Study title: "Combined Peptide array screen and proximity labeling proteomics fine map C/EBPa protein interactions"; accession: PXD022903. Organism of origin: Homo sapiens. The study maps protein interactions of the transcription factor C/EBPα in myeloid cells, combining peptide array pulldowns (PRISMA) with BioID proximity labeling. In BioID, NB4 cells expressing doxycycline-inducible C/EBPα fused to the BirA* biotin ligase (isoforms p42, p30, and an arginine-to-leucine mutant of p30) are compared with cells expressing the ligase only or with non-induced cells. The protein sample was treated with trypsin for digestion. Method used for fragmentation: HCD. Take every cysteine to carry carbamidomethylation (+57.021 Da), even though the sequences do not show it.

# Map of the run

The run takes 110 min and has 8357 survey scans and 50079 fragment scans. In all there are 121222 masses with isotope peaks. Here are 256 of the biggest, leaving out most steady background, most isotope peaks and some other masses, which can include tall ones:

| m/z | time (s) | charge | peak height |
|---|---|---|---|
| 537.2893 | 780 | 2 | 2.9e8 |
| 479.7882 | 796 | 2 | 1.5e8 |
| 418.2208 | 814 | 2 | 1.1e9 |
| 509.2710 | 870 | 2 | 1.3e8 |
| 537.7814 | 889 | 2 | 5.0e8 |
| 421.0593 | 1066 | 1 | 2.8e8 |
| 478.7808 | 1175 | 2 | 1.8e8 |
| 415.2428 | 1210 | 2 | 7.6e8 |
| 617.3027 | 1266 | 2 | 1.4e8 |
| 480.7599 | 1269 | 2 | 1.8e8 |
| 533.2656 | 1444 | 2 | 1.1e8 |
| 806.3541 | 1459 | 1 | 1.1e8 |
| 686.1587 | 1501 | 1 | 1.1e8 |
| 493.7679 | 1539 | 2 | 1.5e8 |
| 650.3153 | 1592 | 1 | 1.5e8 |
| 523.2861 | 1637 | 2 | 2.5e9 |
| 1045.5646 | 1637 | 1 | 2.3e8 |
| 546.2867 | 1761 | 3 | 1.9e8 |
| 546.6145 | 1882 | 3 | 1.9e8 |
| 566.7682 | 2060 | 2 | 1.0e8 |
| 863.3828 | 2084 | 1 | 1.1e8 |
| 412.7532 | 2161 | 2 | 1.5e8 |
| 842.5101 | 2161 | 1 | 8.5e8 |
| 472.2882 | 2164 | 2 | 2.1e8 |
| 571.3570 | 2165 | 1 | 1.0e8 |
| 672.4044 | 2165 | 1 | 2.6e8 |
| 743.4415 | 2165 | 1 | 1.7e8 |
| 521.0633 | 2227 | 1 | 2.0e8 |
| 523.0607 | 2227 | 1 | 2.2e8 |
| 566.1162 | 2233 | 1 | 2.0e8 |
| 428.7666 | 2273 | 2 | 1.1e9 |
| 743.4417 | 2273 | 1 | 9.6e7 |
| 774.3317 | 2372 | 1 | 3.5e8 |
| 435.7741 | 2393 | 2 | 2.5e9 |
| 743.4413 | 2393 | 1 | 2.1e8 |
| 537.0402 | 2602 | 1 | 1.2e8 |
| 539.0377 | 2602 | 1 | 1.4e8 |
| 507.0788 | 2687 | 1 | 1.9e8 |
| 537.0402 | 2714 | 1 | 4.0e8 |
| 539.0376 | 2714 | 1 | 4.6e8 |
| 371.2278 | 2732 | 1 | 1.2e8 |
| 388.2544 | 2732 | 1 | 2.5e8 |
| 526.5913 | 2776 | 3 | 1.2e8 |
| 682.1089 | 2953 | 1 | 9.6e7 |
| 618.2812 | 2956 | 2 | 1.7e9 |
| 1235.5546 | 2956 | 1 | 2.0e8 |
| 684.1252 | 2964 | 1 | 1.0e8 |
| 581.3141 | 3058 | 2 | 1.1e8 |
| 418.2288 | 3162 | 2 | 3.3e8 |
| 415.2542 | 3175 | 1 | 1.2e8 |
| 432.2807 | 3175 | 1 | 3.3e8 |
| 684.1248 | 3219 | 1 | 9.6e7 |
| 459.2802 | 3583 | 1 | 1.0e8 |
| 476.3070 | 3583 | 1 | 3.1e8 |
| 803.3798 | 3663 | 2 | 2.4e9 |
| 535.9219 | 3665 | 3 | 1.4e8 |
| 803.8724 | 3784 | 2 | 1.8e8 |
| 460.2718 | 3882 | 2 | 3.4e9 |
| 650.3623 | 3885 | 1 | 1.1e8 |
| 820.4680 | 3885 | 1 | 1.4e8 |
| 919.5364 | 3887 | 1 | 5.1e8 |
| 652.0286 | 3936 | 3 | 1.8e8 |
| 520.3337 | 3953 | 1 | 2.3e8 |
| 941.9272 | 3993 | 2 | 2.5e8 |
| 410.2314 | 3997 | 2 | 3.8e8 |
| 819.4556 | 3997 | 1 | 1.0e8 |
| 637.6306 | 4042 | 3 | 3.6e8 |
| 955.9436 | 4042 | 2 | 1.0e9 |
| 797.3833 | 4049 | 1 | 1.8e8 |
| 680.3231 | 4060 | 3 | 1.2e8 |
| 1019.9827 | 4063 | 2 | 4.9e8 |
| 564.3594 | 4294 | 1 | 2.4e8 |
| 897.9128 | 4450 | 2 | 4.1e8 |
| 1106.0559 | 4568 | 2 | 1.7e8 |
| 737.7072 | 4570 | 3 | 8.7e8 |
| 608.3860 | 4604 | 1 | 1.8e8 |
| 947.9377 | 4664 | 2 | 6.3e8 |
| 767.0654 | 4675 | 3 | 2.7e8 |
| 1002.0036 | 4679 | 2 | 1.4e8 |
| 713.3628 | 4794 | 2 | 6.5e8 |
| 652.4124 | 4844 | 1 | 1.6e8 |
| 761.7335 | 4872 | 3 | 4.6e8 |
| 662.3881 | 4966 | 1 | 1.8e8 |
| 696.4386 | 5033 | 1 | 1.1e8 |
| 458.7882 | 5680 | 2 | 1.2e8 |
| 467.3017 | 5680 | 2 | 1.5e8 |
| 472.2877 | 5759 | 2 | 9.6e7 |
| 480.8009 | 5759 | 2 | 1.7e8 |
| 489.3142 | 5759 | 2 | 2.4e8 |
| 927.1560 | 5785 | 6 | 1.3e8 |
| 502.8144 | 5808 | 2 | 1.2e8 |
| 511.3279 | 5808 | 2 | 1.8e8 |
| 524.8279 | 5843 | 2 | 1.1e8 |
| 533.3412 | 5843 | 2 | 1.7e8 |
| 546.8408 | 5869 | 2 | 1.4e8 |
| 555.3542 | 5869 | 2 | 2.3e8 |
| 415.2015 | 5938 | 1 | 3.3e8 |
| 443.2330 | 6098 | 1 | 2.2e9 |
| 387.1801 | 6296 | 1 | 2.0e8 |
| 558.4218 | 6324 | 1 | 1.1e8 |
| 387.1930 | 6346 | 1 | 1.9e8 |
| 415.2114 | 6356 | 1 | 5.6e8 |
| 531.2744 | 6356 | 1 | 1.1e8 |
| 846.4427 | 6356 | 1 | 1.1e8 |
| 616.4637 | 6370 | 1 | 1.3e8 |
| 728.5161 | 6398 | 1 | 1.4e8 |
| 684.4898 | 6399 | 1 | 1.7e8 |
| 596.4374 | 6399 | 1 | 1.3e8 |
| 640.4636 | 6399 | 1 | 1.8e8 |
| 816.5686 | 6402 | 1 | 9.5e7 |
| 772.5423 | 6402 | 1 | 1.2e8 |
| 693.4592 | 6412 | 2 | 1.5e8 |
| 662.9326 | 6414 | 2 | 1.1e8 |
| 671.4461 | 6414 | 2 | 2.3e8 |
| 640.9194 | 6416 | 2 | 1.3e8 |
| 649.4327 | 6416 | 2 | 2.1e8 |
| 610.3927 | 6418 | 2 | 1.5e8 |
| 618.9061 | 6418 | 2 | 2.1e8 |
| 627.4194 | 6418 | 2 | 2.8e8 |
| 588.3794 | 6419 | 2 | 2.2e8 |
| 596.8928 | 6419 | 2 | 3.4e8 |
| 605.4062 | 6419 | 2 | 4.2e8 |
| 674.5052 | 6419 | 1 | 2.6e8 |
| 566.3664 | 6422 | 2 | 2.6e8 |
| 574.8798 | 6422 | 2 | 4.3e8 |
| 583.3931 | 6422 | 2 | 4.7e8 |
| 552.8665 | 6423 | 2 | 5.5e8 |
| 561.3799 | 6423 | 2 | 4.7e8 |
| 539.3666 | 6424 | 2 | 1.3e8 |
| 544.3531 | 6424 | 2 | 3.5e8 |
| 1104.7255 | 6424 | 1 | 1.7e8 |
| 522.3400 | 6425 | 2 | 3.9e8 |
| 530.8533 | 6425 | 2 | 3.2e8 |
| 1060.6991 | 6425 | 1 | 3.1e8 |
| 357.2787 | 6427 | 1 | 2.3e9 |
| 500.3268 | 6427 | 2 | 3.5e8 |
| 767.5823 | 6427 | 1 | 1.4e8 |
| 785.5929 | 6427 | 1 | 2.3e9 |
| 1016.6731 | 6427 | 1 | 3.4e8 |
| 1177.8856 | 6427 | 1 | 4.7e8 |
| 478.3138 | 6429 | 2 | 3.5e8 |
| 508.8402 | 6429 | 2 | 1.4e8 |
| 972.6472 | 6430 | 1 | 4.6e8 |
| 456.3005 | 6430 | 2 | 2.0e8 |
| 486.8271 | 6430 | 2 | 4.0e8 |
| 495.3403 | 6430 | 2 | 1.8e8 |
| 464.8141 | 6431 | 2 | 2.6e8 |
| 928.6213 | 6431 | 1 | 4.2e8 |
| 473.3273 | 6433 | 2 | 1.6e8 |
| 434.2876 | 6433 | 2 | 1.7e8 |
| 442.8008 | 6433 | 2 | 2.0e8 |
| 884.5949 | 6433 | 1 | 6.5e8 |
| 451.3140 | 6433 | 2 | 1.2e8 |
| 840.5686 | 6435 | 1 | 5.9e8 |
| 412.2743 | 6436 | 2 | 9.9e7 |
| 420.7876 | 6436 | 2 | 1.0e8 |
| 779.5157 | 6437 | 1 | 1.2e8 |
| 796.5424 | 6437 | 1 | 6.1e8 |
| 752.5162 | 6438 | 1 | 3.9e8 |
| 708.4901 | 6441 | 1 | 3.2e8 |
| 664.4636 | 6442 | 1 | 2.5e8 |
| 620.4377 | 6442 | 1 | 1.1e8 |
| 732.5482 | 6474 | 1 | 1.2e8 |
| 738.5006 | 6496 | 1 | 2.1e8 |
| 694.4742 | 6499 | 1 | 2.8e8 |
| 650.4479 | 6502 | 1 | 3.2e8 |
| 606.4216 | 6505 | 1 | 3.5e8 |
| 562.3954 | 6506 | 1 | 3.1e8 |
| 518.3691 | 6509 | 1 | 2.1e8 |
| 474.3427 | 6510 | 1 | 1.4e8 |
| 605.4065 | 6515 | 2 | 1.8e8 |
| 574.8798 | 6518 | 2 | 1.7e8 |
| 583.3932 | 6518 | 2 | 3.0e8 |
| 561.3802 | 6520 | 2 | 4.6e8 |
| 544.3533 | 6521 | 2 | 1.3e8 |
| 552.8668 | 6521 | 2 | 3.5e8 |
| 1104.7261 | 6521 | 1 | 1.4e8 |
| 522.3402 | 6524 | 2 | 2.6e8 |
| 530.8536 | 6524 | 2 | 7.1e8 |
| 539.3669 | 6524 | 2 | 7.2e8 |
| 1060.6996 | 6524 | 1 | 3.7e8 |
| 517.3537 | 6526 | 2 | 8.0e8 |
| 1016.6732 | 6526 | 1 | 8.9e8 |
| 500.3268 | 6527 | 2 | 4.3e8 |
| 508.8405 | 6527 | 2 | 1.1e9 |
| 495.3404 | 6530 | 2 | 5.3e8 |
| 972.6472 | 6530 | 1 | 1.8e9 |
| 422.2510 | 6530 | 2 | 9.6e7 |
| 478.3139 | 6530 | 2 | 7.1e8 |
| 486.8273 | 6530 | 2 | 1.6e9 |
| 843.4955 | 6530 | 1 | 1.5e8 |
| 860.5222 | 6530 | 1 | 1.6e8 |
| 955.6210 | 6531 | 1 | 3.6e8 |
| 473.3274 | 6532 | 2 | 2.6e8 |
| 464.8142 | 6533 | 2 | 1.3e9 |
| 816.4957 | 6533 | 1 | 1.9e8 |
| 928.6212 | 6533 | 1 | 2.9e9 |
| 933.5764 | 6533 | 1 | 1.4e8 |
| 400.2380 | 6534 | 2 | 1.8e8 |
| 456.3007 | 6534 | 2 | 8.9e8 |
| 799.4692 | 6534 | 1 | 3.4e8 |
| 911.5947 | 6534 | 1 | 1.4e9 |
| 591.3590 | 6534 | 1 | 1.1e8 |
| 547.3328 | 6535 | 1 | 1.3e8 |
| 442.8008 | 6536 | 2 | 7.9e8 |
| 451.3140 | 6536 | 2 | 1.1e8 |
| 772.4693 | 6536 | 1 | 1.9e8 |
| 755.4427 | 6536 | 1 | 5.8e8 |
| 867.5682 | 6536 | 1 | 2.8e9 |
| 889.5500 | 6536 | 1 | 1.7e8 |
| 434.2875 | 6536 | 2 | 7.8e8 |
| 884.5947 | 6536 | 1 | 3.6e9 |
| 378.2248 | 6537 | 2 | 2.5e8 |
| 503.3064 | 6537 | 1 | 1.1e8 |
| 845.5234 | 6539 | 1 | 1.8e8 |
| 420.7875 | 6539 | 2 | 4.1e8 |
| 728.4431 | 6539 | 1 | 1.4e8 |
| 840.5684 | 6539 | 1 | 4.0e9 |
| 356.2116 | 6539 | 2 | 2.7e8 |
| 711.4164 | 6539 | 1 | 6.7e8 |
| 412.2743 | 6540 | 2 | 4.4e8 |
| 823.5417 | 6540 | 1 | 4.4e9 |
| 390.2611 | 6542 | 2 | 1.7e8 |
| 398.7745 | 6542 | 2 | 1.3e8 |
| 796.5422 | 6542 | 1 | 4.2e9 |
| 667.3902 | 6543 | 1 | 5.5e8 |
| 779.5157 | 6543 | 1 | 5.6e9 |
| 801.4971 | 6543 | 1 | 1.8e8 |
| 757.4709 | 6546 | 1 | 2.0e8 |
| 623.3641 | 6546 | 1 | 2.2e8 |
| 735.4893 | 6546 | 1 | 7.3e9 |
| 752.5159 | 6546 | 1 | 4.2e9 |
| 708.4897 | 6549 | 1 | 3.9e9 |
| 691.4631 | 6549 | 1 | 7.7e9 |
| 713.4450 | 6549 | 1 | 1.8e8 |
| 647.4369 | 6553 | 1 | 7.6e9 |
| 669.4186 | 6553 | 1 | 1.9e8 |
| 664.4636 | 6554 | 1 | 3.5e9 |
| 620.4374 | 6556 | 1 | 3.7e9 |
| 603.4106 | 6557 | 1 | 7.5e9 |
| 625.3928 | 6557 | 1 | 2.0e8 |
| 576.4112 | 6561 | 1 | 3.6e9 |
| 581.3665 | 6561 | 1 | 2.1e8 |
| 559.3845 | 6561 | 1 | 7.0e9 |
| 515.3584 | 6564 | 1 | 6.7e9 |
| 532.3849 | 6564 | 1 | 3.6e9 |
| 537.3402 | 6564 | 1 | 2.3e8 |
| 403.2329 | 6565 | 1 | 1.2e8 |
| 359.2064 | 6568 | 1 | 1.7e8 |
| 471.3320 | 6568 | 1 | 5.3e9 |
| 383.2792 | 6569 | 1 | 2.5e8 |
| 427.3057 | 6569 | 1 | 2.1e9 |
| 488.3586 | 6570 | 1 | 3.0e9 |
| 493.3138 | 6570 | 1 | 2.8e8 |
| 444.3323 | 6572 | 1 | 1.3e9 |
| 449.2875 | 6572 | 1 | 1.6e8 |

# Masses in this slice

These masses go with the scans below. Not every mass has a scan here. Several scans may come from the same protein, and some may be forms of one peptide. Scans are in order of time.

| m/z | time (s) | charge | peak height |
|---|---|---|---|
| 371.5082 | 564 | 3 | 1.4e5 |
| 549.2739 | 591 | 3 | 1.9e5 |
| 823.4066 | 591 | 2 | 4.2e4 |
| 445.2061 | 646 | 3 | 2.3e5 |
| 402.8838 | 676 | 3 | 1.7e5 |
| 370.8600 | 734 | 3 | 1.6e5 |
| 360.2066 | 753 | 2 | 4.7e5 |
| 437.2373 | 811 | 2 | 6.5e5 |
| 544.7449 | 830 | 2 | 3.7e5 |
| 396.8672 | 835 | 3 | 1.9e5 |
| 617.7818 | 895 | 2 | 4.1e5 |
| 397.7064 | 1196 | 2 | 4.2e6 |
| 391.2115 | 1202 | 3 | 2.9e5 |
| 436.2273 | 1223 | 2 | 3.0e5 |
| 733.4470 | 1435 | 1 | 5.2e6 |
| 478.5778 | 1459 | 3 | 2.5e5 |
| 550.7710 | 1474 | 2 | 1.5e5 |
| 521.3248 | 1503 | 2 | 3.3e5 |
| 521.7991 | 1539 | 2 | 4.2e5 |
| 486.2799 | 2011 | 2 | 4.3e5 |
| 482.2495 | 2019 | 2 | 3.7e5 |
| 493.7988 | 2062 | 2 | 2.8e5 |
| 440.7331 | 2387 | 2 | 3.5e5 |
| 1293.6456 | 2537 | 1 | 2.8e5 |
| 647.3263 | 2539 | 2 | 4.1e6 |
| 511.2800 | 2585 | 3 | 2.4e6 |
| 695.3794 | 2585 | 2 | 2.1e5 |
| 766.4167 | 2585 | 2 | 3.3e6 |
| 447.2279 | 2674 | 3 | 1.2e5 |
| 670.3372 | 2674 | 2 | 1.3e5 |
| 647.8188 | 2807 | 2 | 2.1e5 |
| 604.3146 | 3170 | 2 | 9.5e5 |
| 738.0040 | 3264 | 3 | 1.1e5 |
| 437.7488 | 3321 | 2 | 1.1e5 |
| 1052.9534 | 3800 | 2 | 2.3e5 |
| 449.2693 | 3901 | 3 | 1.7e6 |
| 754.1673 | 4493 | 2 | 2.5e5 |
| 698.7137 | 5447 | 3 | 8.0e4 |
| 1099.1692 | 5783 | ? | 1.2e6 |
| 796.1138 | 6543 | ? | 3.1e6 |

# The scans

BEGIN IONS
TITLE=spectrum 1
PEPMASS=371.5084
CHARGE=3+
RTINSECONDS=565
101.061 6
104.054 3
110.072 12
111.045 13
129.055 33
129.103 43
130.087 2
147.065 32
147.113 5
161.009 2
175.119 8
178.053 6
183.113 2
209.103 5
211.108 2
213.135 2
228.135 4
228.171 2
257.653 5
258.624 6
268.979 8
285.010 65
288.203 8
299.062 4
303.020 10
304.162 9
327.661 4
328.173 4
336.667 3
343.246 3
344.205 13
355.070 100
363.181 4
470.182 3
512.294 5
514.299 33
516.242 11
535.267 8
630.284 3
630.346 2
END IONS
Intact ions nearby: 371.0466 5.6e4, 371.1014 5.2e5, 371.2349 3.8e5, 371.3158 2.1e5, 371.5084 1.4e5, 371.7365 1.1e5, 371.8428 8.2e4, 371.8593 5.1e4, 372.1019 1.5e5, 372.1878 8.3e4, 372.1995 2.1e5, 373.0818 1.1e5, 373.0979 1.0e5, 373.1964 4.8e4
Best candidate: HMNSMSHLR
Estimated confidence: fairly confident
Annotation:
* 110.07 = imm H
* 288.20 = y2
* 175.12 = y1
* 512.29 = y4
* 470.18 = b4
* 104.05 = imm M
* 213.14 = y3(2+)

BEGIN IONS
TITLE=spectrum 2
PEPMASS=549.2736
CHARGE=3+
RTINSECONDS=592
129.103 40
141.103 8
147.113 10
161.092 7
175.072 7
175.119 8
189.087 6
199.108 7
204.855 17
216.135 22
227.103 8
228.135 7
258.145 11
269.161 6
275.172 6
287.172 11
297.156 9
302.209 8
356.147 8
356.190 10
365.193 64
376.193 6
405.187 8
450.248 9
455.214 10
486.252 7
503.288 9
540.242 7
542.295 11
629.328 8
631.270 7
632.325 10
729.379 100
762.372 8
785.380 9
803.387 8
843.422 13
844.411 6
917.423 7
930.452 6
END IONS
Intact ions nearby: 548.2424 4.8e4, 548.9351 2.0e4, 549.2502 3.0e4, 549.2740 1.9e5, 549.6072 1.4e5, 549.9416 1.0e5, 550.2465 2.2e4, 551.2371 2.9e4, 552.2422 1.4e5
Best candidate: SKAPASSSSNPEEVQK
Estimated confidence: confident
Annotation:
* 729.38 = y6
* 365.19 = y6(2+)
* 129.10 = y1-H2O
* 216.14 = b2
* 843.42 = y7
* 542.30 = b6
* 287.17 = b3
* 258.15 = y2-NH3
* 455.21 = internal-PEEV
* 147.11 = y1
* 356.19 = y6-H2O(2+)
* 632.33 = y5
* 785.38 = b9-H2O
* 503.29 = y4
* 227.10 = internal-PE
* 356.15 = internal-PEE
* 803.39 = b9
* 629.33 = b7
* 486.25 = y4-NH3
* 917.42 = b10
* 199.11 = b2-NH3
* 228.14 = b5(2+)
* 175.07 = internal-SS
* 275.17 = y2
* 930.45 = y8
* 269.16 = b3-H2O

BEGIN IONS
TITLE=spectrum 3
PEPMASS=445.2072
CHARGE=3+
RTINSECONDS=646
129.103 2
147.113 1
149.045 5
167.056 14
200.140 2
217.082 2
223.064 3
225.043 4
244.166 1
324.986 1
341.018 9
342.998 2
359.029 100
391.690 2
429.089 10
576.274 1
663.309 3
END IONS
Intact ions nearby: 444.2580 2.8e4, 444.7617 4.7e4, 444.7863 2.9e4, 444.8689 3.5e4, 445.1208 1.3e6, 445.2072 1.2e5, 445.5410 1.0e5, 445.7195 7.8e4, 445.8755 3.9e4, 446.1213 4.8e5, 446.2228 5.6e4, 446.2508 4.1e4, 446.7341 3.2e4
Best candidate: DENKVDGM(+15.99)NAPK
Estimated confidence: fairly confident
Annotation:
* 217.08 = a2
* 129.10 = y1-H2O
* 244.17 = y2
* 147.11 = y1
* 576.27 = y5

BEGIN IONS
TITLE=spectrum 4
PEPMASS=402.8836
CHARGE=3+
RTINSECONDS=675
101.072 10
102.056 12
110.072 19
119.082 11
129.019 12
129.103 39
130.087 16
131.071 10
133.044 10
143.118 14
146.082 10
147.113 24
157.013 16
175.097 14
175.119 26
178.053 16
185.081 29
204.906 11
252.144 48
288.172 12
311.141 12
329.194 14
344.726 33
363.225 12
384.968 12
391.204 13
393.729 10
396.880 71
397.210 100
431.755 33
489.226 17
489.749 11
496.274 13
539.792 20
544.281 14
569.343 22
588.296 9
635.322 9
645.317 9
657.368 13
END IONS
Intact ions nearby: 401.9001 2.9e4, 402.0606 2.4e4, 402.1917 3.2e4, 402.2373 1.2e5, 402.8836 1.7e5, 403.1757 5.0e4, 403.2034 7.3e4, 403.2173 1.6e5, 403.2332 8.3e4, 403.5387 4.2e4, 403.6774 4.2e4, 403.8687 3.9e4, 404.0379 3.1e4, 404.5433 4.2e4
Best candidate: QSEHRPSLPR
Estimated confidence: confident
Annotation:
* 397.21 = precursor-NH3(3+)
* 396.88 = precursor-H2O(3+)
* 431.76 = y7(2+)
* 175.12 = y1
* 569.34 = y5
* 539.79 = y9(2+)
* 110.07 = imm H
* 496.27 = y8(2+)
* 288.17 = y7(3+)
* 102.06 = imm E
* 363.23 = y6(2+)
* 311.14 = b5-NH3(2+)
* 101.07 = a1

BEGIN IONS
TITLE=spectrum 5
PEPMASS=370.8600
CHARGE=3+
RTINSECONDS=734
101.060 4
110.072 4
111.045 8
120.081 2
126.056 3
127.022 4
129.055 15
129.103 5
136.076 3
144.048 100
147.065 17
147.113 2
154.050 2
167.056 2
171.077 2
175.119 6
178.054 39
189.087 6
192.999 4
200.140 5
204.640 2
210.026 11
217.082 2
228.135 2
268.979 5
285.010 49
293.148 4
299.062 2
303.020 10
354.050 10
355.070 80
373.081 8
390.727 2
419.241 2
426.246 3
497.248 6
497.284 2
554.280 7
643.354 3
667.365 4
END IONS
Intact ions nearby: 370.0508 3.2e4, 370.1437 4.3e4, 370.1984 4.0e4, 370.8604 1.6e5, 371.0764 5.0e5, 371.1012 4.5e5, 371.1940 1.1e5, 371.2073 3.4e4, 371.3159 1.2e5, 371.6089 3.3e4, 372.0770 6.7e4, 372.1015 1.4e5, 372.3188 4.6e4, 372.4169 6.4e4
Best candidate: SENLINHQR
Estimated confidence: fairly confident
Annotation:
* 554.28 = y4
* 189.09 = a2
* 175.12 = y1
* 667.37 = y5
* 110.07 = imm H
* 217.08 = b2
* 390.73 = y6(2+)

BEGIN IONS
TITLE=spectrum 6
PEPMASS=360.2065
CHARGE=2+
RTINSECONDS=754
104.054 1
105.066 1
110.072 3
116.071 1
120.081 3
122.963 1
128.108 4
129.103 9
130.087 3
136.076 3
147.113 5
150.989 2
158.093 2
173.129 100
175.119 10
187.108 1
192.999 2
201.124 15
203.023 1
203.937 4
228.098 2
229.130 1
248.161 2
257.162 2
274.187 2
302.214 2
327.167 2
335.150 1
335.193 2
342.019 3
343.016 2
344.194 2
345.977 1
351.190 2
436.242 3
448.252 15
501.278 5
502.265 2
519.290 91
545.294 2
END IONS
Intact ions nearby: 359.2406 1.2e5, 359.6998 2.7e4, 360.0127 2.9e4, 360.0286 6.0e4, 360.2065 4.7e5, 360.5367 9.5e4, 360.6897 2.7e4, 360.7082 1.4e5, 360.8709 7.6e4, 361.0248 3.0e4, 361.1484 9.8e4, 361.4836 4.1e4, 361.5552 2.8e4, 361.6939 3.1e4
Best candidate: SIASSVR
Estimated confidence: leaning
Annotation:
* 173.13 = a2
* 519.29 = y5
* 448.25 = y4
* 201.12 = b2
* 175.12 = y1
* 501.28 = y5-H2O
* 158.09 = y1-NH3
* 257.16 = y2-NH3
* 545.29 = b6
* 344.19 = y3-NH3
* 502.27 = y5-NH3
* 274.19 = y2
* 187.11 = internal-SV

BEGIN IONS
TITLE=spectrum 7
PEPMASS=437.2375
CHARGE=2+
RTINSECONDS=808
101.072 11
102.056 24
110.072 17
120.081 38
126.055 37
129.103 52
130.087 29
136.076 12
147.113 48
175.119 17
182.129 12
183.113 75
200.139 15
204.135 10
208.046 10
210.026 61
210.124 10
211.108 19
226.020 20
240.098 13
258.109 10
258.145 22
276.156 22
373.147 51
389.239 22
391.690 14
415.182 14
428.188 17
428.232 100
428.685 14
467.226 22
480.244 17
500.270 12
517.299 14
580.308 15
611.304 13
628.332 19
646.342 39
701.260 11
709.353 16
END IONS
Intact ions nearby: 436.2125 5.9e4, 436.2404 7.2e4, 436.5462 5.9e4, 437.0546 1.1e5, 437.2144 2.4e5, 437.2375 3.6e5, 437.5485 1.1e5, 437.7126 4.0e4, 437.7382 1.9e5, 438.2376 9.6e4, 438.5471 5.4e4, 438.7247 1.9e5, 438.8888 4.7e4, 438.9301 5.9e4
Best candidate: QVEQLEK
Estimated confidence: confident
Annotation:
* 428.23 = precursor-H2O(2+)
* 129.10 = y1-H2O
* 147.11 = y1
* 646.34 = y5
* 130.09 = y1-NH3
* 102.06 = imm E
* 467.23 = b4-H2O
* 389.24 = y3
* 276.16 = y2
* 258.15 = y2-H2O
* 628.33 = y5-H2O
* 211.11 = b2-NH3
* 709.35 = b6-H2O
* 200.14 = a2
* 580.31 = b5-H2O
* 517.30 = y4
* 240.10 = internal-EQ-H2O
* 500.27 = y4-NH3
* 101.07 = a1
* 258.11 = internal-EQ
* 210.12 = b2-H2O

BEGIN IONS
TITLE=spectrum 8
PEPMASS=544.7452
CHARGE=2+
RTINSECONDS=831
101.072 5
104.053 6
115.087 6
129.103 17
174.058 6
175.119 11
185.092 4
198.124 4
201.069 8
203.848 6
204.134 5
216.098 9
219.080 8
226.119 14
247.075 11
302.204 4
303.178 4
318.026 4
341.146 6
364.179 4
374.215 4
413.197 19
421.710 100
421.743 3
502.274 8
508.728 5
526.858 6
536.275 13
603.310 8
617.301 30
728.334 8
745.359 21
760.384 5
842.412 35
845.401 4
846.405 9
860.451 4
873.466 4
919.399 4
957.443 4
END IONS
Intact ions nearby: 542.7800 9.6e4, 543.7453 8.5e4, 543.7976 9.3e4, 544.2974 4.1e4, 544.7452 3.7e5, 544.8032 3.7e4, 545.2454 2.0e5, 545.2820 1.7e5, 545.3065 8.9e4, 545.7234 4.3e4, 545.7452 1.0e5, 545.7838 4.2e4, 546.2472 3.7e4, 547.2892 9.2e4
Best candidate: MDPQDQAQR
Estimated confidence: confident
Annotation:
* 421.71 = y7(2+)
* 842.41 = y7
* 617.30 = y5
* 745.36 = y6
* 413.20 = y7-NH3(2+)
* 226.12 = internal-PQ
* 175.12 = y1
* 247.08 = b2
* 502.27 = y4
* 219.08 = a2
* 728.33 = y6-NH3
* 104.05 = imm M
* 341.15 = internal-DPQ
* 101.07 = imm Q
* 374.22 = y3
* 198.12 = internal-PQ-CO
* 957.44 = y8
* 303.18 = y2
* 364.18 = y6-H2O(2+)

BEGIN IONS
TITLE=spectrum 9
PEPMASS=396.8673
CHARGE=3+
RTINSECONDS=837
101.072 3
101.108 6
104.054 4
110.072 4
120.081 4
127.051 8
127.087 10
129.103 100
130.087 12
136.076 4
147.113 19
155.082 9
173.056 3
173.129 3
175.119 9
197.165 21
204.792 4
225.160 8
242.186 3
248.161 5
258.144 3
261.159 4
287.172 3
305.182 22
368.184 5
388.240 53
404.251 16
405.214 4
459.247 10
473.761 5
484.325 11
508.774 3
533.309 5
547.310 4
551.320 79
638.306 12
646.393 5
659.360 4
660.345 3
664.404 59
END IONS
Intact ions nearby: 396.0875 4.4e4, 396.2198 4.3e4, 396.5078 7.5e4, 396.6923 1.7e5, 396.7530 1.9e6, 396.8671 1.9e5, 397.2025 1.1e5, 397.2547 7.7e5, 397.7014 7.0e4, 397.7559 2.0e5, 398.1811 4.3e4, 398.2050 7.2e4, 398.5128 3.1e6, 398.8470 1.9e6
Best candidate: GDDDSSKPIVR
Estimated confidence: fairly confident
Annotation:
* 484.33 = y4
* 175.12 = y1
* 101.11 = imm K
* 508.77 = y9(2+)
* 173.06 = b2
Likely also present: KIFVGTK [z=2] - y1 147.11, b2 242.19, y2 248.16, y3 305.18, y4 404.25, y5 551.32, b6 646.39, y6 664.40

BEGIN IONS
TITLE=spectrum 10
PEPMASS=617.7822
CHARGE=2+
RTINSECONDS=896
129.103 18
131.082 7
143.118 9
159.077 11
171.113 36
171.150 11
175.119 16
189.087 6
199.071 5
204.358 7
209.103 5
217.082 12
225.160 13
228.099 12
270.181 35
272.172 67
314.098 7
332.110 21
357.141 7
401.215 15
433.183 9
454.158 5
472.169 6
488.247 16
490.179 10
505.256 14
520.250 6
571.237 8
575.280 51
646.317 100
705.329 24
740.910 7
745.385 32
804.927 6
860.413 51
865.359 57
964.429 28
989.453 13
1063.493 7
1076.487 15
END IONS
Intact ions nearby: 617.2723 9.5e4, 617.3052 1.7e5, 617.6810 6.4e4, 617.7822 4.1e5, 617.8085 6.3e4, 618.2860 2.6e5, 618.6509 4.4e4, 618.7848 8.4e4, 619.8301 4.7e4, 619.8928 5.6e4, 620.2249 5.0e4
Best candidate: ASSEDVASSPER
Estimated confidence: confident
Annotation:
* 646.32 = y6
* 575.28 = y5
* 860.41 = y8
* 171.11 = internal-VA
* 745.39 = y7
* 332.11 = internal-SED
* 175.12 = y1
* 488.25 = y4
* 401.22 = y3
* 1076.49 = y10
* 989.45 = y9
* 217.08 = internal-SE
* 228.10 = b3-H2O
* 159.08 = b2
* 490.18 = b5
* 143.12 = internal-VA-CO
* 571.24 = b6-H2O
* 357.14 = b4-H2O
* 314.10 = internal-SED-H2O
* 131.08 = a2
* 189.09 = internal-SE-CO
* 472.17 = b5-H2O
* 199.07 = internal-SE-H2O

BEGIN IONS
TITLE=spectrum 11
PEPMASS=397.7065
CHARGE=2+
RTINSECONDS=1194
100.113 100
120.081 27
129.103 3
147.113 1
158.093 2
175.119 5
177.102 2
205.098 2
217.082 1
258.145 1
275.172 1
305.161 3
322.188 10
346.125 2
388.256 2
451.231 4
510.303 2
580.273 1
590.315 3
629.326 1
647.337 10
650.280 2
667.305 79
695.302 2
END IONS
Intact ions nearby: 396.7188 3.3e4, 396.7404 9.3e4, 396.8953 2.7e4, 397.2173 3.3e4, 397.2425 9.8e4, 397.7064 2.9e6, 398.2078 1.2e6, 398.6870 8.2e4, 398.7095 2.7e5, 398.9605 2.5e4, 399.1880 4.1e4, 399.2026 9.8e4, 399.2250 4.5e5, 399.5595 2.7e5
Best candidate: FGSDLQK
Estimated confidence: confident
Annotation:
* 120.08 = imm F
* 647.34 = y6
* 590.32 = y5
* 129.10 = y1-H2O
* 205.10 = b2
* 177.10 = a2
* 388.26 = y3
* 147.11 = y1
* 275.17 = y2
* 258.15 = y2-NH3
* 629.33 = y6-H2O

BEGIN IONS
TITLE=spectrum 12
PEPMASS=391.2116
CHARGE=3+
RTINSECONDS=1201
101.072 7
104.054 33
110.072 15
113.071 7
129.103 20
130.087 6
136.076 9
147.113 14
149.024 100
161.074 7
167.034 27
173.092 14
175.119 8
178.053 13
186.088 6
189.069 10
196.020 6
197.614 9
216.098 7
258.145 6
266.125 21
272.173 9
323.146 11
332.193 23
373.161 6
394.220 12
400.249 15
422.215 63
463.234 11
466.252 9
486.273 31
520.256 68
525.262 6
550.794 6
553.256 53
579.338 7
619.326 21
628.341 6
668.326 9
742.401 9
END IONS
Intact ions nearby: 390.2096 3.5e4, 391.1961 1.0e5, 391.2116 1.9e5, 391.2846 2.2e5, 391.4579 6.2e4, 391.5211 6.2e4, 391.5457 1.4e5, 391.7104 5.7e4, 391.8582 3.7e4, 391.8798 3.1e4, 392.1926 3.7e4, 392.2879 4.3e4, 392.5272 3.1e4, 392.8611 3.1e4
Best candidate: ITSQYLGHPR
Estimated confidence: fairly confident
Also possible: AEGDVAALNRR - doubtful
More than one peptide fits the precursor and some of the fragments.
Annotation (first sequence):
* 110.07 = imm H
* 466.25 = y4
* 272.17 = y2
* 742.40 = y6
* 136.08 = imm Y
* 175.12 = y1
* 579.34 = y5
* 101.07 = imm Q

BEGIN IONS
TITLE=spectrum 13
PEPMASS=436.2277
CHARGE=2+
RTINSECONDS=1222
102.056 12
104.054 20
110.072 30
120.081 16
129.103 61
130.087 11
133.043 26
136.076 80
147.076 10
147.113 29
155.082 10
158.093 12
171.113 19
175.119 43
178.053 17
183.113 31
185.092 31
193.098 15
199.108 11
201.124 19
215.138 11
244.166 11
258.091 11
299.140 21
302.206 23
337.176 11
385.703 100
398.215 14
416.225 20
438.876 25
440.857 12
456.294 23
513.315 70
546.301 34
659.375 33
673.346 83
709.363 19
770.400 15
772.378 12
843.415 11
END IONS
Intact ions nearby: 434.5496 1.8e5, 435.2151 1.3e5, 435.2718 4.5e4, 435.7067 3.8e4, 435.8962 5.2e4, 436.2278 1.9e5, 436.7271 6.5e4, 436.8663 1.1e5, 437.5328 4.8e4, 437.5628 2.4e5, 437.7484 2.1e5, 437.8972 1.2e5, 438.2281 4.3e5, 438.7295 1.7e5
Best candidate: TPCGPALR
Estimated confidence: confident
Annotation:
* 385.70 = y7(2+)
* 673.35 = y6
* 513.32 = y5
* 175.12 = y1
* 133.04 = imm C(cam)
* 456.29 = y4
* 171.11 = a2
* 770.40 = y7
* 158.09 = y1-NH3
* 199.11 = b2
* 337.18 = y6(2+)

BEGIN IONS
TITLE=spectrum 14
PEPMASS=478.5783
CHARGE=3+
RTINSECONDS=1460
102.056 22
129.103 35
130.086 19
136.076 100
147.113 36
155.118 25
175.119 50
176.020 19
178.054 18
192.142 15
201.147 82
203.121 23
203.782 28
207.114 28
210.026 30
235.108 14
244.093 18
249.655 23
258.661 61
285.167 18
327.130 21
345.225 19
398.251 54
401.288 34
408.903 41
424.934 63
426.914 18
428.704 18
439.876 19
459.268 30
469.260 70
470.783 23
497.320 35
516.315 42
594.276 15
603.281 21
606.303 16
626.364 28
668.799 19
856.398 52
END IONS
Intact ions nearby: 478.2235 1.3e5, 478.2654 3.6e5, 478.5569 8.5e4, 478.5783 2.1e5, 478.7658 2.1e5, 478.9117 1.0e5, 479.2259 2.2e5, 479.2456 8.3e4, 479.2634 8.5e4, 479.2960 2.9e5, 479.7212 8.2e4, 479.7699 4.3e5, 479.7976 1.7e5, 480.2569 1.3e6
Best candidate: RQLVESDM(+15.99)NGLR
Estimated confidence: confident
Annotation:
* 398.25 = b3
* 175.12 = y1
* 497.32 = b4
* 459.27 = y4
* 626.36 = b5
* 102.06 = imm E
* 345.23 = y3
* 285.17 = b2
* 606.30 = y5

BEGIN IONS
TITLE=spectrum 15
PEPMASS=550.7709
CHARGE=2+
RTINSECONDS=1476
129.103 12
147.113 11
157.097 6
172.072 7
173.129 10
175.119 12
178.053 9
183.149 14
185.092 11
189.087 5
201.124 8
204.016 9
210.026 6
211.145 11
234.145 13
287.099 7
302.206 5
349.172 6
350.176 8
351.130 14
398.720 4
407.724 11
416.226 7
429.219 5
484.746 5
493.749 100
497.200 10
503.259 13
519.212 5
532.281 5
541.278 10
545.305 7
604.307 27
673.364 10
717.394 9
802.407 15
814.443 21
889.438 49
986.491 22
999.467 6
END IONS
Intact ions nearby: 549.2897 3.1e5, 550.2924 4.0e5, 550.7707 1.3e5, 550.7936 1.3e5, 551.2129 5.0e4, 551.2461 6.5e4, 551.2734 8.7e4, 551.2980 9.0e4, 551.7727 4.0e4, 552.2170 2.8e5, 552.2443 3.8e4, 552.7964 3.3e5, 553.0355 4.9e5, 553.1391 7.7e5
Best candidate: GNDPLTSSPGR
Estimated confidence: confident
Annotation:
* 604.31 = y6
* 814.44 = y8
* 503.26 = y5
* 175.12 = y1
* 407.72 = y8(2+)
* 717.39 = y7
* 416.23 = y4
* 287.10 = b3
* 172.07 = b2
* 398.72 = y8-H2O(2+)
Likely also present: IPSEQEQLR [z=2] - b2 211.15, y4 545.31, y5 673.36, y6 802.41, y7 889.44, y8 986.49

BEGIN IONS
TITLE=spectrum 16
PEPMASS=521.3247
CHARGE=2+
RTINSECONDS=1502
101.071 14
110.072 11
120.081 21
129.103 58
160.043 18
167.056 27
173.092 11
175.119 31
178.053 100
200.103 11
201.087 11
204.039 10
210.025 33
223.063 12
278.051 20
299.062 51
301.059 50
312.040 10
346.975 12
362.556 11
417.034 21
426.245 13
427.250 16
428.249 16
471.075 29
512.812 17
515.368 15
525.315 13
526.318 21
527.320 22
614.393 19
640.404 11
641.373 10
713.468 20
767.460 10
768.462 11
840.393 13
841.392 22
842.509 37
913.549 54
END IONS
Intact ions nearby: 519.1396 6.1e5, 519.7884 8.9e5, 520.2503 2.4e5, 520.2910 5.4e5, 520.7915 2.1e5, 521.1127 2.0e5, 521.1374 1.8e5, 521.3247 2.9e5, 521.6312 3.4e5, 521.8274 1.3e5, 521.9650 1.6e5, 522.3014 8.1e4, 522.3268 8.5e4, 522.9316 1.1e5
Best candidate: KAEVVQVIR
Estimated confidence: confident
Annotation:
* 913.55 = y8
* 842.51 = y7
* 175.12 = y1
* 527.32 = b5
* 713.47 = y6
* 614.39 = y5
* 512.81 = precursor-NH3(2+)
* 428.25 = b4
* 101.07 = imm Q

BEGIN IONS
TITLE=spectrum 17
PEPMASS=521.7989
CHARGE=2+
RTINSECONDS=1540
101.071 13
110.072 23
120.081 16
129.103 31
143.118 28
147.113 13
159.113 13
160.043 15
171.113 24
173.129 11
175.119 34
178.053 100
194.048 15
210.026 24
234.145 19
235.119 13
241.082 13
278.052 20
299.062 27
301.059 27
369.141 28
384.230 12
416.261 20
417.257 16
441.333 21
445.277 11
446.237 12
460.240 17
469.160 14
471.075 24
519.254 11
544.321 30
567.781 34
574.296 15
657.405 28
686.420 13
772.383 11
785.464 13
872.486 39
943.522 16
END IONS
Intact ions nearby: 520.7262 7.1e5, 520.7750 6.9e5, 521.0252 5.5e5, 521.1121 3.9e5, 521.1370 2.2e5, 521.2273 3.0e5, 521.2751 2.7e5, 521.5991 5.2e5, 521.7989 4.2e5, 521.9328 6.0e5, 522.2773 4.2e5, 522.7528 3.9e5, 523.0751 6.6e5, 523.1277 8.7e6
Best candidate: VAGELQAQVK
Estimated confidence: confident
Annotation:
* 872.49 = y8
* 129.10 = y1-H2O
* 143.12 = a2
* 171.11 = b2
* 943.52 = y9
* 686.42 = y6
* 101.07 = imm Q
* 147.11 = y1
* 445.28 = y4

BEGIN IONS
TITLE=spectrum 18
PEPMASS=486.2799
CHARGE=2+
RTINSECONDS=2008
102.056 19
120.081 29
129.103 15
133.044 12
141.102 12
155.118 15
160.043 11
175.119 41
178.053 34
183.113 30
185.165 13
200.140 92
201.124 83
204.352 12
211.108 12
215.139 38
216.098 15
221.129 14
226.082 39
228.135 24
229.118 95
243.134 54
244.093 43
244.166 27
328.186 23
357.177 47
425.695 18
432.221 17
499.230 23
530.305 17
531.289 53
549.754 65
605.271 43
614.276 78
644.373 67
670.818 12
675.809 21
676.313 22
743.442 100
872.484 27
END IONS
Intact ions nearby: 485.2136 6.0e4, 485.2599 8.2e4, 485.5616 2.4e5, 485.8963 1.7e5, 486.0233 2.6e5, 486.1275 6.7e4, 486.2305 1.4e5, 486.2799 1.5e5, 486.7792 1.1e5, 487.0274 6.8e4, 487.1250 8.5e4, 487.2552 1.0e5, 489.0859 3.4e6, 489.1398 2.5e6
Best candidate: VEVIVQER
Estimated confidence: confident
Annotation:
* 743.44 = y6
* 229.12 = b2
* 201.12 = a2
* 644.37 = y5
* 531.29 = y4
* 357.18 = internal-VQE
* 175.12 = y1
* 872.48 = y7
* 328.19 = b3
* 102.06 = imm E
* 432.22 = y3
* 211.11 = b2-H2O

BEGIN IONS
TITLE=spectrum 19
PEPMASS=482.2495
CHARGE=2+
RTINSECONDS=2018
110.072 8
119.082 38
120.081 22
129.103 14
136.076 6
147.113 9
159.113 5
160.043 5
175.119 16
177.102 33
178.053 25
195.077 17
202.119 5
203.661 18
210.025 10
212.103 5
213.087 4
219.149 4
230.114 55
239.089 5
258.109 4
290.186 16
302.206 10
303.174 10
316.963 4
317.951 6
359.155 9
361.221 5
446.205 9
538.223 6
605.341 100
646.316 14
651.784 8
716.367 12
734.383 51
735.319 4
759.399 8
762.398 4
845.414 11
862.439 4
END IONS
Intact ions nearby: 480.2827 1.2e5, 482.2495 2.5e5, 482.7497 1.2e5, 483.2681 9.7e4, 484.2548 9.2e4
Best candidate: TQEPFSVR
Estimated confidence: confident
Annotation:
* 605.34 = y5
* 230.11 = b2
* 734.38 = y6
* 120.08 = imm F
* 175.12 = y1
* 716.37 = y6-H2O
* 845.41 = y7-NH3
* 303.17 = y5(2+)
* 359.16 = b3
* 212.10 = b2-H2O
* 361.22 = y3
* 202.12 = a2
* 862.44 = y7
* 213.09 = b2-NH3
* 258.11 = internal-QE

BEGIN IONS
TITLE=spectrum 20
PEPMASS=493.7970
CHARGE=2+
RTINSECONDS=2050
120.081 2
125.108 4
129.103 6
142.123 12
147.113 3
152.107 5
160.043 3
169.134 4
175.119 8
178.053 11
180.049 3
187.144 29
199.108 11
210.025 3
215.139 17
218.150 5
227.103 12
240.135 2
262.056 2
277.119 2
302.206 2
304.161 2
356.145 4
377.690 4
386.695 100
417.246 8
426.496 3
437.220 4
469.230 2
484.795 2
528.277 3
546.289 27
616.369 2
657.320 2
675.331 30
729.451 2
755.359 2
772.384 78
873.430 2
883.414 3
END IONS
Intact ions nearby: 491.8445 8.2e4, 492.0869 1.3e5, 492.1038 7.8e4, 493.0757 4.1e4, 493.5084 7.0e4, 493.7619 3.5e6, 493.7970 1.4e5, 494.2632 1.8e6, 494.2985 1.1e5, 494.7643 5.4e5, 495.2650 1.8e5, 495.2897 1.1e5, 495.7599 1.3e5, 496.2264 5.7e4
Best candidate: LTILELER
Estimated confidence: confident
Annotation:
* 187.14 = a2
* 546.29 = y4
* 215.14 = b2
* 175.12 = y1
* 417.25 = y3
* 528.28 = y4-H2O
* 304.16 = y2
* 484.80 = precursor-H2O(2+)

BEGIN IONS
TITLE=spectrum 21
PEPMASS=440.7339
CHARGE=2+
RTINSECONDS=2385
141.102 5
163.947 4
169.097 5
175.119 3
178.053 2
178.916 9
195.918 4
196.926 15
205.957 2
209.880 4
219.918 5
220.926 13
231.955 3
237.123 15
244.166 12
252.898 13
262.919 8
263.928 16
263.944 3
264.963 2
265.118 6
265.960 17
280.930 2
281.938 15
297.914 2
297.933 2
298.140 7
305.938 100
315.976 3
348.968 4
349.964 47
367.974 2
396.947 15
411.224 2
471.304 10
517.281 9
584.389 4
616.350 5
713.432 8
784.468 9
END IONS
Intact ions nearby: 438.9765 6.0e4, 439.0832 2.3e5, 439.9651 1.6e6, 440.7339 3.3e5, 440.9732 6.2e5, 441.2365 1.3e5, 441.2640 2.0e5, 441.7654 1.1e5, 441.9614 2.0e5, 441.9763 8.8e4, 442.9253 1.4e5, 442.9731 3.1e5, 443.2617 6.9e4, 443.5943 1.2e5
Best candidate: TYVPCLK
Estimated confidence: fairly confident
Annotation:
* 237.12 = a2
* 517.28 = y4
* 265.12 = b2
* 616.35 = y5

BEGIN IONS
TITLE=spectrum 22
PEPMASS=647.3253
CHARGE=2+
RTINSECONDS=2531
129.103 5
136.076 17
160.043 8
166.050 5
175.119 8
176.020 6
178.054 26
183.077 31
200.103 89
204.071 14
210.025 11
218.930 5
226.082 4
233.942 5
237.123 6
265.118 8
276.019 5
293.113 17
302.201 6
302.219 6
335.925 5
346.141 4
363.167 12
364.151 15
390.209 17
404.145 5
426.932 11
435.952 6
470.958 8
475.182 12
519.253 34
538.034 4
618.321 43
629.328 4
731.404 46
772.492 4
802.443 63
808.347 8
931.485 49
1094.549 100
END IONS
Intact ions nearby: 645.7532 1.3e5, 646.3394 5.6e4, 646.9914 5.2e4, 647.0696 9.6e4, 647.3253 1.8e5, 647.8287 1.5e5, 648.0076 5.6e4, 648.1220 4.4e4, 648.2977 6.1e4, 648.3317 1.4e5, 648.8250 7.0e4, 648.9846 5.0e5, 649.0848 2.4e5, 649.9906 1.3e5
Best candidate: AQYEALVETNR
Estimated confidence: confident
Annotation:
* 1094.55 = y9
* 200.10 = b2
* 802.44 = y7
* 931.49 = y8
* 731.40 = y6
* 618.32 = y5
* 519.25 = y4
* 183.08 = b2-NH3
* 390.21 = y3
* 293.11 = internal-YE
* 136.08 = imm Y
* 364.15 = internal-YEA
* 475.18 = b4-NH3
* 363.17 = b3
* 265.12 = internal-YE-CO
* 175.12 = y1
* 346.14 = b3-NH3

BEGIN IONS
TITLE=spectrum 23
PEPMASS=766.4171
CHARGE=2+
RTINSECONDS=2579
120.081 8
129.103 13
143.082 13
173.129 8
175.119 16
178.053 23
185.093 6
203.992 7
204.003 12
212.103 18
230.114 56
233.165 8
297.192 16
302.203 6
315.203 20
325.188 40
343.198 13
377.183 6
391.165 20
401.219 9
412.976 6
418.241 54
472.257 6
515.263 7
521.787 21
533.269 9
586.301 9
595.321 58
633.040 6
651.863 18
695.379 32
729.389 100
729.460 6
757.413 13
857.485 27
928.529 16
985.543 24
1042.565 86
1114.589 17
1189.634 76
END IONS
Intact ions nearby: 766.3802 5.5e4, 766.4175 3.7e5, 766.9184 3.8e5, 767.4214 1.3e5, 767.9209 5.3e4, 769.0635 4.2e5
Best candidate: AASIFGGAKPVDTAAR
Estimated confidence: confident
Annotation:
* 729.39 = y7
* 1042.57 = y11
* 1189.63 = y12
* 595.32 = y12(2+)
* 230.11 = b3
* 418.24 = y4
* 325.19 = b4-H2O
* 695.38 = y14(2+)
* 857.49 = y8
* 985.54 = y10
* 521.79 = y11(2+)
* 315.20 = a4
* 651.86 = y13(2+)
* 212.10 = b3-H2O
* 1114.59 = b12
* 928.53 = y9
* 297.19 = internal-AKP
* 175.12 = y1
* 757.41 = precursor-H2O(2+)
* 143.08 = b2
* 343.20 = b4
* 533.27 = y5
* 401.22 = y4-NH3
* 586.30 = b7-H2O
* 120.08 = imm F
* 515.26 = y5-H2O
* 472.26 = b5-H2O

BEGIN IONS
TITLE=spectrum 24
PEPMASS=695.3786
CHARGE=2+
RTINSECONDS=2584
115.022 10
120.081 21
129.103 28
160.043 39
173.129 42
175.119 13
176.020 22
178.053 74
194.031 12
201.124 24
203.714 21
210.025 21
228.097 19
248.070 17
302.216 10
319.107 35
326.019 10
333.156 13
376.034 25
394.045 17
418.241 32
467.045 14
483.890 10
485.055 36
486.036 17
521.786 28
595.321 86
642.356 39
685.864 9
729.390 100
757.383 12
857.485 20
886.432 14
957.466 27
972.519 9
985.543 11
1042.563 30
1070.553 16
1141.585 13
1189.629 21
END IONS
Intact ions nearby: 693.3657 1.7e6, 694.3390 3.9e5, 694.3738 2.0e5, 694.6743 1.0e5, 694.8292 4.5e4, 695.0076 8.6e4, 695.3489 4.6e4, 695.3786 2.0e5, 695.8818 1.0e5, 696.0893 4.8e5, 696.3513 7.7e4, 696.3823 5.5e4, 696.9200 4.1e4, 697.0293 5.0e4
Against scan 23, the neutral mass is about 142.08 Da lighter. The two peak together, so the shorter may have broken off the longer in the ion source. The peaks in common include scan 23's y1, y4, y7, y10, y11, y11(2+), y12 and y12(2+). Shifted by that mass: scan 23's b4 to 201.12 (b2 here), b12 to 972.52 (b10 here).
Best candidate: SIFGGAKPVDTAAR
Estimated confidence: confident
Annotation:
* 729.39 = y7
* 595.32 = y12(2+)
* 173.13 = a2
* 418.24 = y4
* 1042.56 = y11
* 521.79 = y11(2+)
* 201.12 = b2
* 120.08 = imm F
* 1189.63 = y12
* 857.49 = b9
* 333.16 = internal-FGGA
* 175.12 = y1
* 985.54 = y10
* 972.52 = b10

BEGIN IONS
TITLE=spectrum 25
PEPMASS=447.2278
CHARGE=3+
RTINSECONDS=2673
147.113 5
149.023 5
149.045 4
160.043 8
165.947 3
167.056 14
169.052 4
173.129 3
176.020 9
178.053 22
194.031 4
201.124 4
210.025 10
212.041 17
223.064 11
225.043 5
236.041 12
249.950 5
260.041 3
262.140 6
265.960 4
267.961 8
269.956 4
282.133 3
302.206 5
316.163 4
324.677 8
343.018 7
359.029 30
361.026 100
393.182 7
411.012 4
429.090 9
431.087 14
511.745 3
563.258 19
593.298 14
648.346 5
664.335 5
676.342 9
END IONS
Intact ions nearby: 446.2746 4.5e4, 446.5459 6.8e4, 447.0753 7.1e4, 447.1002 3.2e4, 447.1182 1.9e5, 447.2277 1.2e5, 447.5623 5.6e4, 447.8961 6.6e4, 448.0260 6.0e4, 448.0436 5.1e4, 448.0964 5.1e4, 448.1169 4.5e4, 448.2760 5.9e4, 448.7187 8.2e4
Best candidate: YRENIASLMDK
Estimated confidence: confident
Annotation:
* 563.26 = b4
* 593.30 = y5
* 676.34 = b5
* 393.18 = y3
* 262.14 = y2
* 147.11 = y1
* 664.34 = y6
* 648.35 = a5
* 282.13 = b4(2+)

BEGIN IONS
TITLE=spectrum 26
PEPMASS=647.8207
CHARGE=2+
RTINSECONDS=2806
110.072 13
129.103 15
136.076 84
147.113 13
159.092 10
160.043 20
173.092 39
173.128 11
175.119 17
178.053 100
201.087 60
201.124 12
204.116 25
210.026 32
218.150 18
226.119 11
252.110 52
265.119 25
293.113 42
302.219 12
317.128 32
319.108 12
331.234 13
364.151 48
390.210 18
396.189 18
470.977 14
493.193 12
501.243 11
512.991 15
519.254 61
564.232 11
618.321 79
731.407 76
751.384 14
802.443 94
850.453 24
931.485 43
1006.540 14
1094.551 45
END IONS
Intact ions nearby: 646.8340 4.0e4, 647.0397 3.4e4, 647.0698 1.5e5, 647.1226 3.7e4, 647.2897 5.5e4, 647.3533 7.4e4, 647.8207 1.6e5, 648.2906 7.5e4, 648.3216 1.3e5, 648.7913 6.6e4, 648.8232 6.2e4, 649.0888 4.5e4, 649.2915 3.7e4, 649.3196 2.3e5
Compared with scan 22, the neutral mass is about 0.99 Da heavier. Shared peaks include scan 22's y1, y3, y4, y5, y6, y7, y8 and y9. Shifted by that mass: that scan's b2 to 201.09, b3 to 364.15.
Best candidate: AQ(+0.98)YEALVETNR
Estimated confidence: confident
Annotation:
* 802.44 = y7
* 136.08 = imm Y
* 618.32 = y5
* 731.41 = y6
* 519.25 = y4
* 201.09 = b2
* 364.15 = b3
* 1094.55 = y9
* 931.49 = y8
* 293.11 = internal-Q(+0.98)Y
* 173.09 = a2
* 265.12 = internal-Q(+0.98)Y-CO
* 390.21 = y3
* 175.12 = y1
* 493.19 = b4
* 501.24 = y4-H2O
* 564.23 = b5

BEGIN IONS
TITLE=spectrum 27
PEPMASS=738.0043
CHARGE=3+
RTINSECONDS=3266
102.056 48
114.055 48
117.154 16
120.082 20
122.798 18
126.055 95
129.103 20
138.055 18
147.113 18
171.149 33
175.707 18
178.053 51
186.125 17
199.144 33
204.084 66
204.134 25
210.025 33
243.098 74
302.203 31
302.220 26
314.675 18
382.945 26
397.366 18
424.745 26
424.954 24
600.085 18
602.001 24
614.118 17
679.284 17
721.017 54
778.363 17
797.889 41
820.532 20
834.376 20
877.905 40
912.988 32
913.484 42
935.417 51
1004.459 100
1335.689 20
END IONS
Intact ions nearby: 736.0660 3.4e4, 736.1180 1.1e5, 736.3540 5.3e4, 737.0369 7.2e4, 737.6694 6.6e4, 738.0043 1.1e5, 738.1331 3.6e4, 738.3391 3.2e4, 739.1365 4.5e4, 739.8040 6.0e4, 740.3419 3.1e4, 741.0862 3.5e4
Best candidate: no peptide assigned

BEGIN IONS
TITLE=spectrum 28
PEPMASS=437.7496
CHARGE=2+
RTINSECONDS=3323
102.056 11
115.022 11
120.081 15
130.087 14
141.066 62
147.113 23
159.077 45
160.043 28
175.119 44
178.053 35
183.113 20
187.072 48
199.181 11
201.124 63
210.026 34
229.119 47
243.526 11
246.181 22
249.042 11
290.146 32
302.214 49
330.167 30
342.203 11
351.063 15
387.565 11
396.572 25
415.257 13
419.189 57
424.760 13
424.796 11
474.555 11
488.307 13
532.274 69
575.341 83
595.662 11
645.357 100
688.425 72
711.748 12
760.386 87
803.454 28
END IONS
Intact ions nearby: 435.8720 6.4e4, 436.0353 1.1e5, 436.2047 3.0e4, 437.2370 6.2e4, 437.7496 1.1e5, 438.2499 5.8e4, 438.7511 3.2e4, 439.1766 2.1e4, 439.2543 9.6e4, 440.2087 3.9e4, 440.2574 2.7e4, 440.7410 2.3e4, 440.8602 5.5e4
Best candidate: ADLSELVK
Estimated confidence: confident
Annotation:
* 575.34 = y5
* 688.43 = y6
* 187.07 = b2
* 159.08 = a2
* 330.17 = internal-LSE
* 803.45 = y7
* 147.11 = y1
* 246.18 = y2
* 130.09 = y1-NH3
* 488.31 = y4
* 342.20 = internal-ELV
* 102.06 = imm E

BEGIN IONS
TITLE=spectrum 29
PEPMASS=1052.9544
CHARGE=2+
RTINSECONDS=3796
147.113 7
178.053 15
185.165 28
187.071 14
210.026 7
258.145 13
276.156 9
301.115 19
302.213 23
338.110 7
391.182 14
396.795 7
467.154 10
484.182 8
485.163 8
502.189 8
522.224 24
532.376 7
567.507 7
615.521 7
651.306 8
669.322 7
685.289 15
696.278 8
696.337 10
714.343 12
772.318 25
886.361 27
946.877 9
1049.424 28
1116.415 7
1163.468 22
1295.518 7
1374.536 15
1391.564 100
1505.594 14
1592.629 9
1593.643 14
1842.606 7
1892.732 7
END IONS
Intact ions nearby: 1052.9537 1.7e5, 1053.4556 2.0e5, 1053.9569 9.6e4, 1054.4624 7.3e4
Best candidate: LVGGGESNPMNYNSYMDEK
Estimated confidence: confident
Annotation:
* 1391.56 = y11
* 185.17 = a2
* 1049.42 = y8
* 886.36 = y7
* 772.32 = y6
* 522.22 = y4
* 1163.47 = y9
* 301.12 = internal-GGGE
* 685.29 = y5
* 1374.54 = y11-NH3
* 187.07 = internal-GE
* 391.18 = y3
* 1505.59 = y12
* 1593.64 = y13 13C
* 258.15 = y2-H2O
* 714.34 = b8
* 696.34 = b8-H2O
* 276.16 = y2
* 946.88 = y17(2+)
* 1592.63 = y13
* 696.28 = y11(2+)
* 147.11 = y1
* 1892.73 = y17

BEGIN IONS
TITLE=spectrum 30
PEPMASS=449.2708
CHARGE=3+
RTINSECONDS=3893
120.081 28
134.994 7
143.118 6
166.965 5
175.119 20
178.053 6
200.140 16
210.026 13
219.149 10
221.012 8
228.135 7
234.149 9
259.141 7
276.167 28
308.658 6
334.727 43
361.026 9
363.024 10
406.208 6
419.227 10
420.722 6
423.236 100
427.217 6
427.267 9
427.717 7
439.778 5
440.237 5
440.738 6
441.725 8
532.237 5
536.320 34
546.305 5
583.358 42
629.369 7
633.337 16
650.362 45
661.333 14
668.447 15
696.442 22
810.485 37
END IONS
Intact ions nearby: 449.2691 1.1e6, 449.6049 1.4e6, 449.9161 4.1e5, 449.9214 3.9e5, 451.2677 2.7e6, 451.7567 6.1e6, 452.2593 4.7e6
Best candidate: SPLAALGLSLFTR
Estimated confidence: fairly confident
Annotation:
* 423.24 = y3
* 536.32 = y4
* 276.17 = y2
* 120.08 = imm F
* 175.12 = y1
* 259.14 = y2-NH3
* 406.21 = y3-NH3

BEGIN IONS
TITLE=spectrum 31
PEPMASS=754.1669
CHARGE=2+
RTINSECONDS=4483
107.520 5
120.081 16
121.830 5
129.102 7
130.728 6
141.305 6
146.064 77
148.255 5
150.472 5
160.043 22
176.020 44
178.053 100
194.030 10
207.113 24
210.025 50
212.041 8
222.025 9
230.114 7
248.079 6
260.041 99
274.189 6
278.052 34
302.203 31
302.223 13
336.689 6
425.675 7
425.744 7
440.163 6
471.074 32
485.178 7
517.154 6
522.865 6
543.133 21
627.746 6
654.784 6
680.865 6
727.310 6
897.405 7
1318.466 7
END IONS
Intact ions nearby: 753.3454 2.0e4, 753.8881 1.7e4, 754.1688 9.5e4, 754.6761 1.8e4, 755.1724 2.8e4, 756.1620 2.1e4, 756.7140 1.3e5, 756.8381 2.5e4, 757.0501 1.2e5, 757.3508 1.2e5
Best candidate: no confident match

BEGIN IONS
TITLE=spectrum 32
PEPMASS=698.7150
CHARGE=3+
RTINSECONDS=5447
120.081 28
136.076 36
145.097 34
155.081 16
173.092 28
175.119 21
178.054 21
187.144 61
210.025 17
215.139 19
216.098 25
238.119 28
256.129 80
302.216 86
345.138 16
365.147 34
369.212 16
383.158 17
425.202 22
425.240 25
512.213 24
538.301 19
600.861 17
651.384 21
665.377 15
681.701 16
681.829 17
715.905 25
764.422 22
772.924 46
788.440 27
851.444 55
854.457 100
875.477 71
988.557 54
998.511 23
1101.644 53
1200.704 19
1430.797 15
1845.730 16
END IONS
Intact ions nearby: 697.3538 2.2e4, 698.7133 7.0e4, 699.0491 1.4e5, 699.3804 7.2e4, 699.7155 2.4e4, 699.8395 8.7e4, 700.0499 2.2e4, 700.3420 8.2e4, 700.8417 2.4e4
Best candidate: ATTLYNTEVLLSHLSYLR
Estimated confidence: confident
Annotation:
* 854.46 = y14(2+)
* 256.13 = b3-H2O
* 875.48 = y7
* 187.14 = internal-TL-CO
* 988.56 = y8
* 1101.64 = y9
* 772.92 = y13(2+)
* 136.08 = imm Y
* 145.10 = a2
* 173.09 = b2
* 788.44 = y6
* 715.91 = y12(2+)
* 216.10 = internal-NT
* 764.42 = y13-NH3(2+)
* 175.12 = y1
* 651.38 = y5
* 538.30 = y4
* 1200.70 = y10
* 215.14 = internal-TL
* 600.86 = y10(2+)
* 155.08 = b2-H2O
* 369.21 = b4-H2O
* 345.14 = internal-NTE
* 665.38 = y11(2+)
* 1430.80 = y12

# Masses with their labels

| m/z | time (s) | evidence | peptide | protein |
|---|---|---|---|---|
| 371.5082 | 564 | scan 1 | HMNSMSHLR | LEMD3 |
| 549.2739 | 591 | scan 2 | SKAPASSSSNPEEVQK | SLC4A1AP |
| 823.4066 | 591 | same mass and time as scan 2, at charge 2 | SKAPASSSSNPEEVQK | SLC4A1AP |
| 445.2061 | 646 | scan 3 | DENKVDGM(+15.99)NAPK | EIF4B |
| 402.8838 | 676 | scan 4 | QSEHRPSLPR | IRAG2 |
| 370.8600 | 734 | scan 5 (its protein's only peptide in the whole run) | SENLINHQR | ZNF184 (rests on one peptide) |
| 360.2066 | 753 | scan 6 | SIASSVR (uncertain) | KRI1, if the peptide is right |
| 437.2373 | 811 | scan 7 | QVEQLEK | EIF3A |
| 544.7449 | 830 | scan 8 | MDPQDQAQR | ELMO1 |
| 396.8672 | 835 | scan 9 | GDDDSSKPIVR | GPALPP1 |
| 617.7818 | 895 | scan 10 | ASSEDVASSPER | LRMDA |
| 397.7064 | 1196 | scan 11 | FGSDLQK | VRK1 |
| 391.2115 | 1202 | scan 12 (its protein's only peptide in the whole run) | ITSQYLGHPR | AMPD3 (rests on one peptide) |
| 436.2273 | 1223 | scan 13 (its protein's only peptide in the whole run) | TPCGPALR | METTL16 (rests on one peptide) |
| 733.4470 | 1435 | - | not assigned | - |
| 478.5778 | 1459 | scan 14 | RQLVESDM(+15.99)NGLR | - |
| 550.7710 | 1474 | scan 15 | GNDPLTSSPGR | MCM2 |
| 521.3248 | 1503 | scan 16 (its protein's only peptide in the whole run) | KAEVVQVIR | CCDC86 (rests on one peptide) |
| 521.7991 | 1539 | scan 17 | VAGELQAQVK | GOLGA8T (or a close relative) |
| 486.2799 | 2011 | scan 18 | VEVIVQER | CCDC174 |
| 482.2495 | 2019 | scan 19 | TQEPFSVR | RNGTT |
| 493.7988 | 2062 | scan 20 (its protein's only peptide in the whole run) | LTILELER | CCDC157 (rests on one peptide) |
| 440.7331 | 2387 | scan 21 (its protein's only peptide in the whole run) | TYVPCLK | MRPL24 (rests on one peptide) |
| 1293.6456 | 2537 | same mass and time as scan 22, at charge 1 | AQYEALVETNR | - |
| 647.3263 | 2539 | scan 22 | AQYEALVETNR | - |
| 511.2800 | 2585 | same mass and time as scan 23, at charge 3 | AASIFGGAKPVDTAAR | EIF4B |
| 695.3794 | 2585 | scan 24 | SIFGGAKPVDTAAR | EIF4B |
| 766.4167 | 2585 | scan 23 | AASIFGGAKPVDTAAR | EIF4B |
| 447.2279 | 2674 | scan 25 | YRENIASLMDK | VRK1 |
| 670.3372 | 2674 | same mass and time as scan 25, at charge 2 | YRENIASLMDK | VRK1 |
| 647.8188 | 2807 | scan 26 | AQ(+0.98)YEALVETNR | - |
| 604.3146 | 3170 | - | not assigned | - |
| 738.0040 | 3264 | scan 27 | not assigned | - |
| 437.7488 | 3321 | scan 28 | ADLSELVK | GOLGA8T (or a close relative) |
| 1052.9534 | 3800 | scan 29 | LVGGGESNPMNYNSYMDEK | FLI1 |
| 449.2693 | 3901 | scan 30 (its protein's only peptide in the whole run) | SPLAALGLSLFTR | SLC16A11 (rests on one peptide) |
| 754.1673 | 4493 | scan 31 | not assigned | - |
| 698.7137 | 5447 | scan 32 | ATTLYNTEVLLSHLSYLR | FLI1 |
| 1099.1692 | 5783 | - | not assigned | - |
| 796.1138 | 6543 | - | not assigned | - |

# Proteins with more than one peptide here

- Scans 3, 23 and 24: 3 peptides of Eukaryotic translation initiation factor 4B (EIF4B, P23588). These scans cover residues 357-372 and 526-537 of its 611 residues.
- Scans 11 and 25: 2 peptides of Serine/threonine-protein kinase VRK1 (VRK1, Q99986). These scans cover residues 134-140 and 278-288 of its 396 residues.
- Scans 17 and 28: 2 peptides of Golgin subfamily A member 8T (GOLGA8T, H3BQL2). These scans cover residues 318-327 and 467-474 of its 631 residues. Each could also come from a close relative.
- Scans 29 and 32: 2 peptides of Friend leukemia integration 1 transcription factor (FLI1, Q01543). These scans cover residues 91-109 and 178-195 of its 452 residues.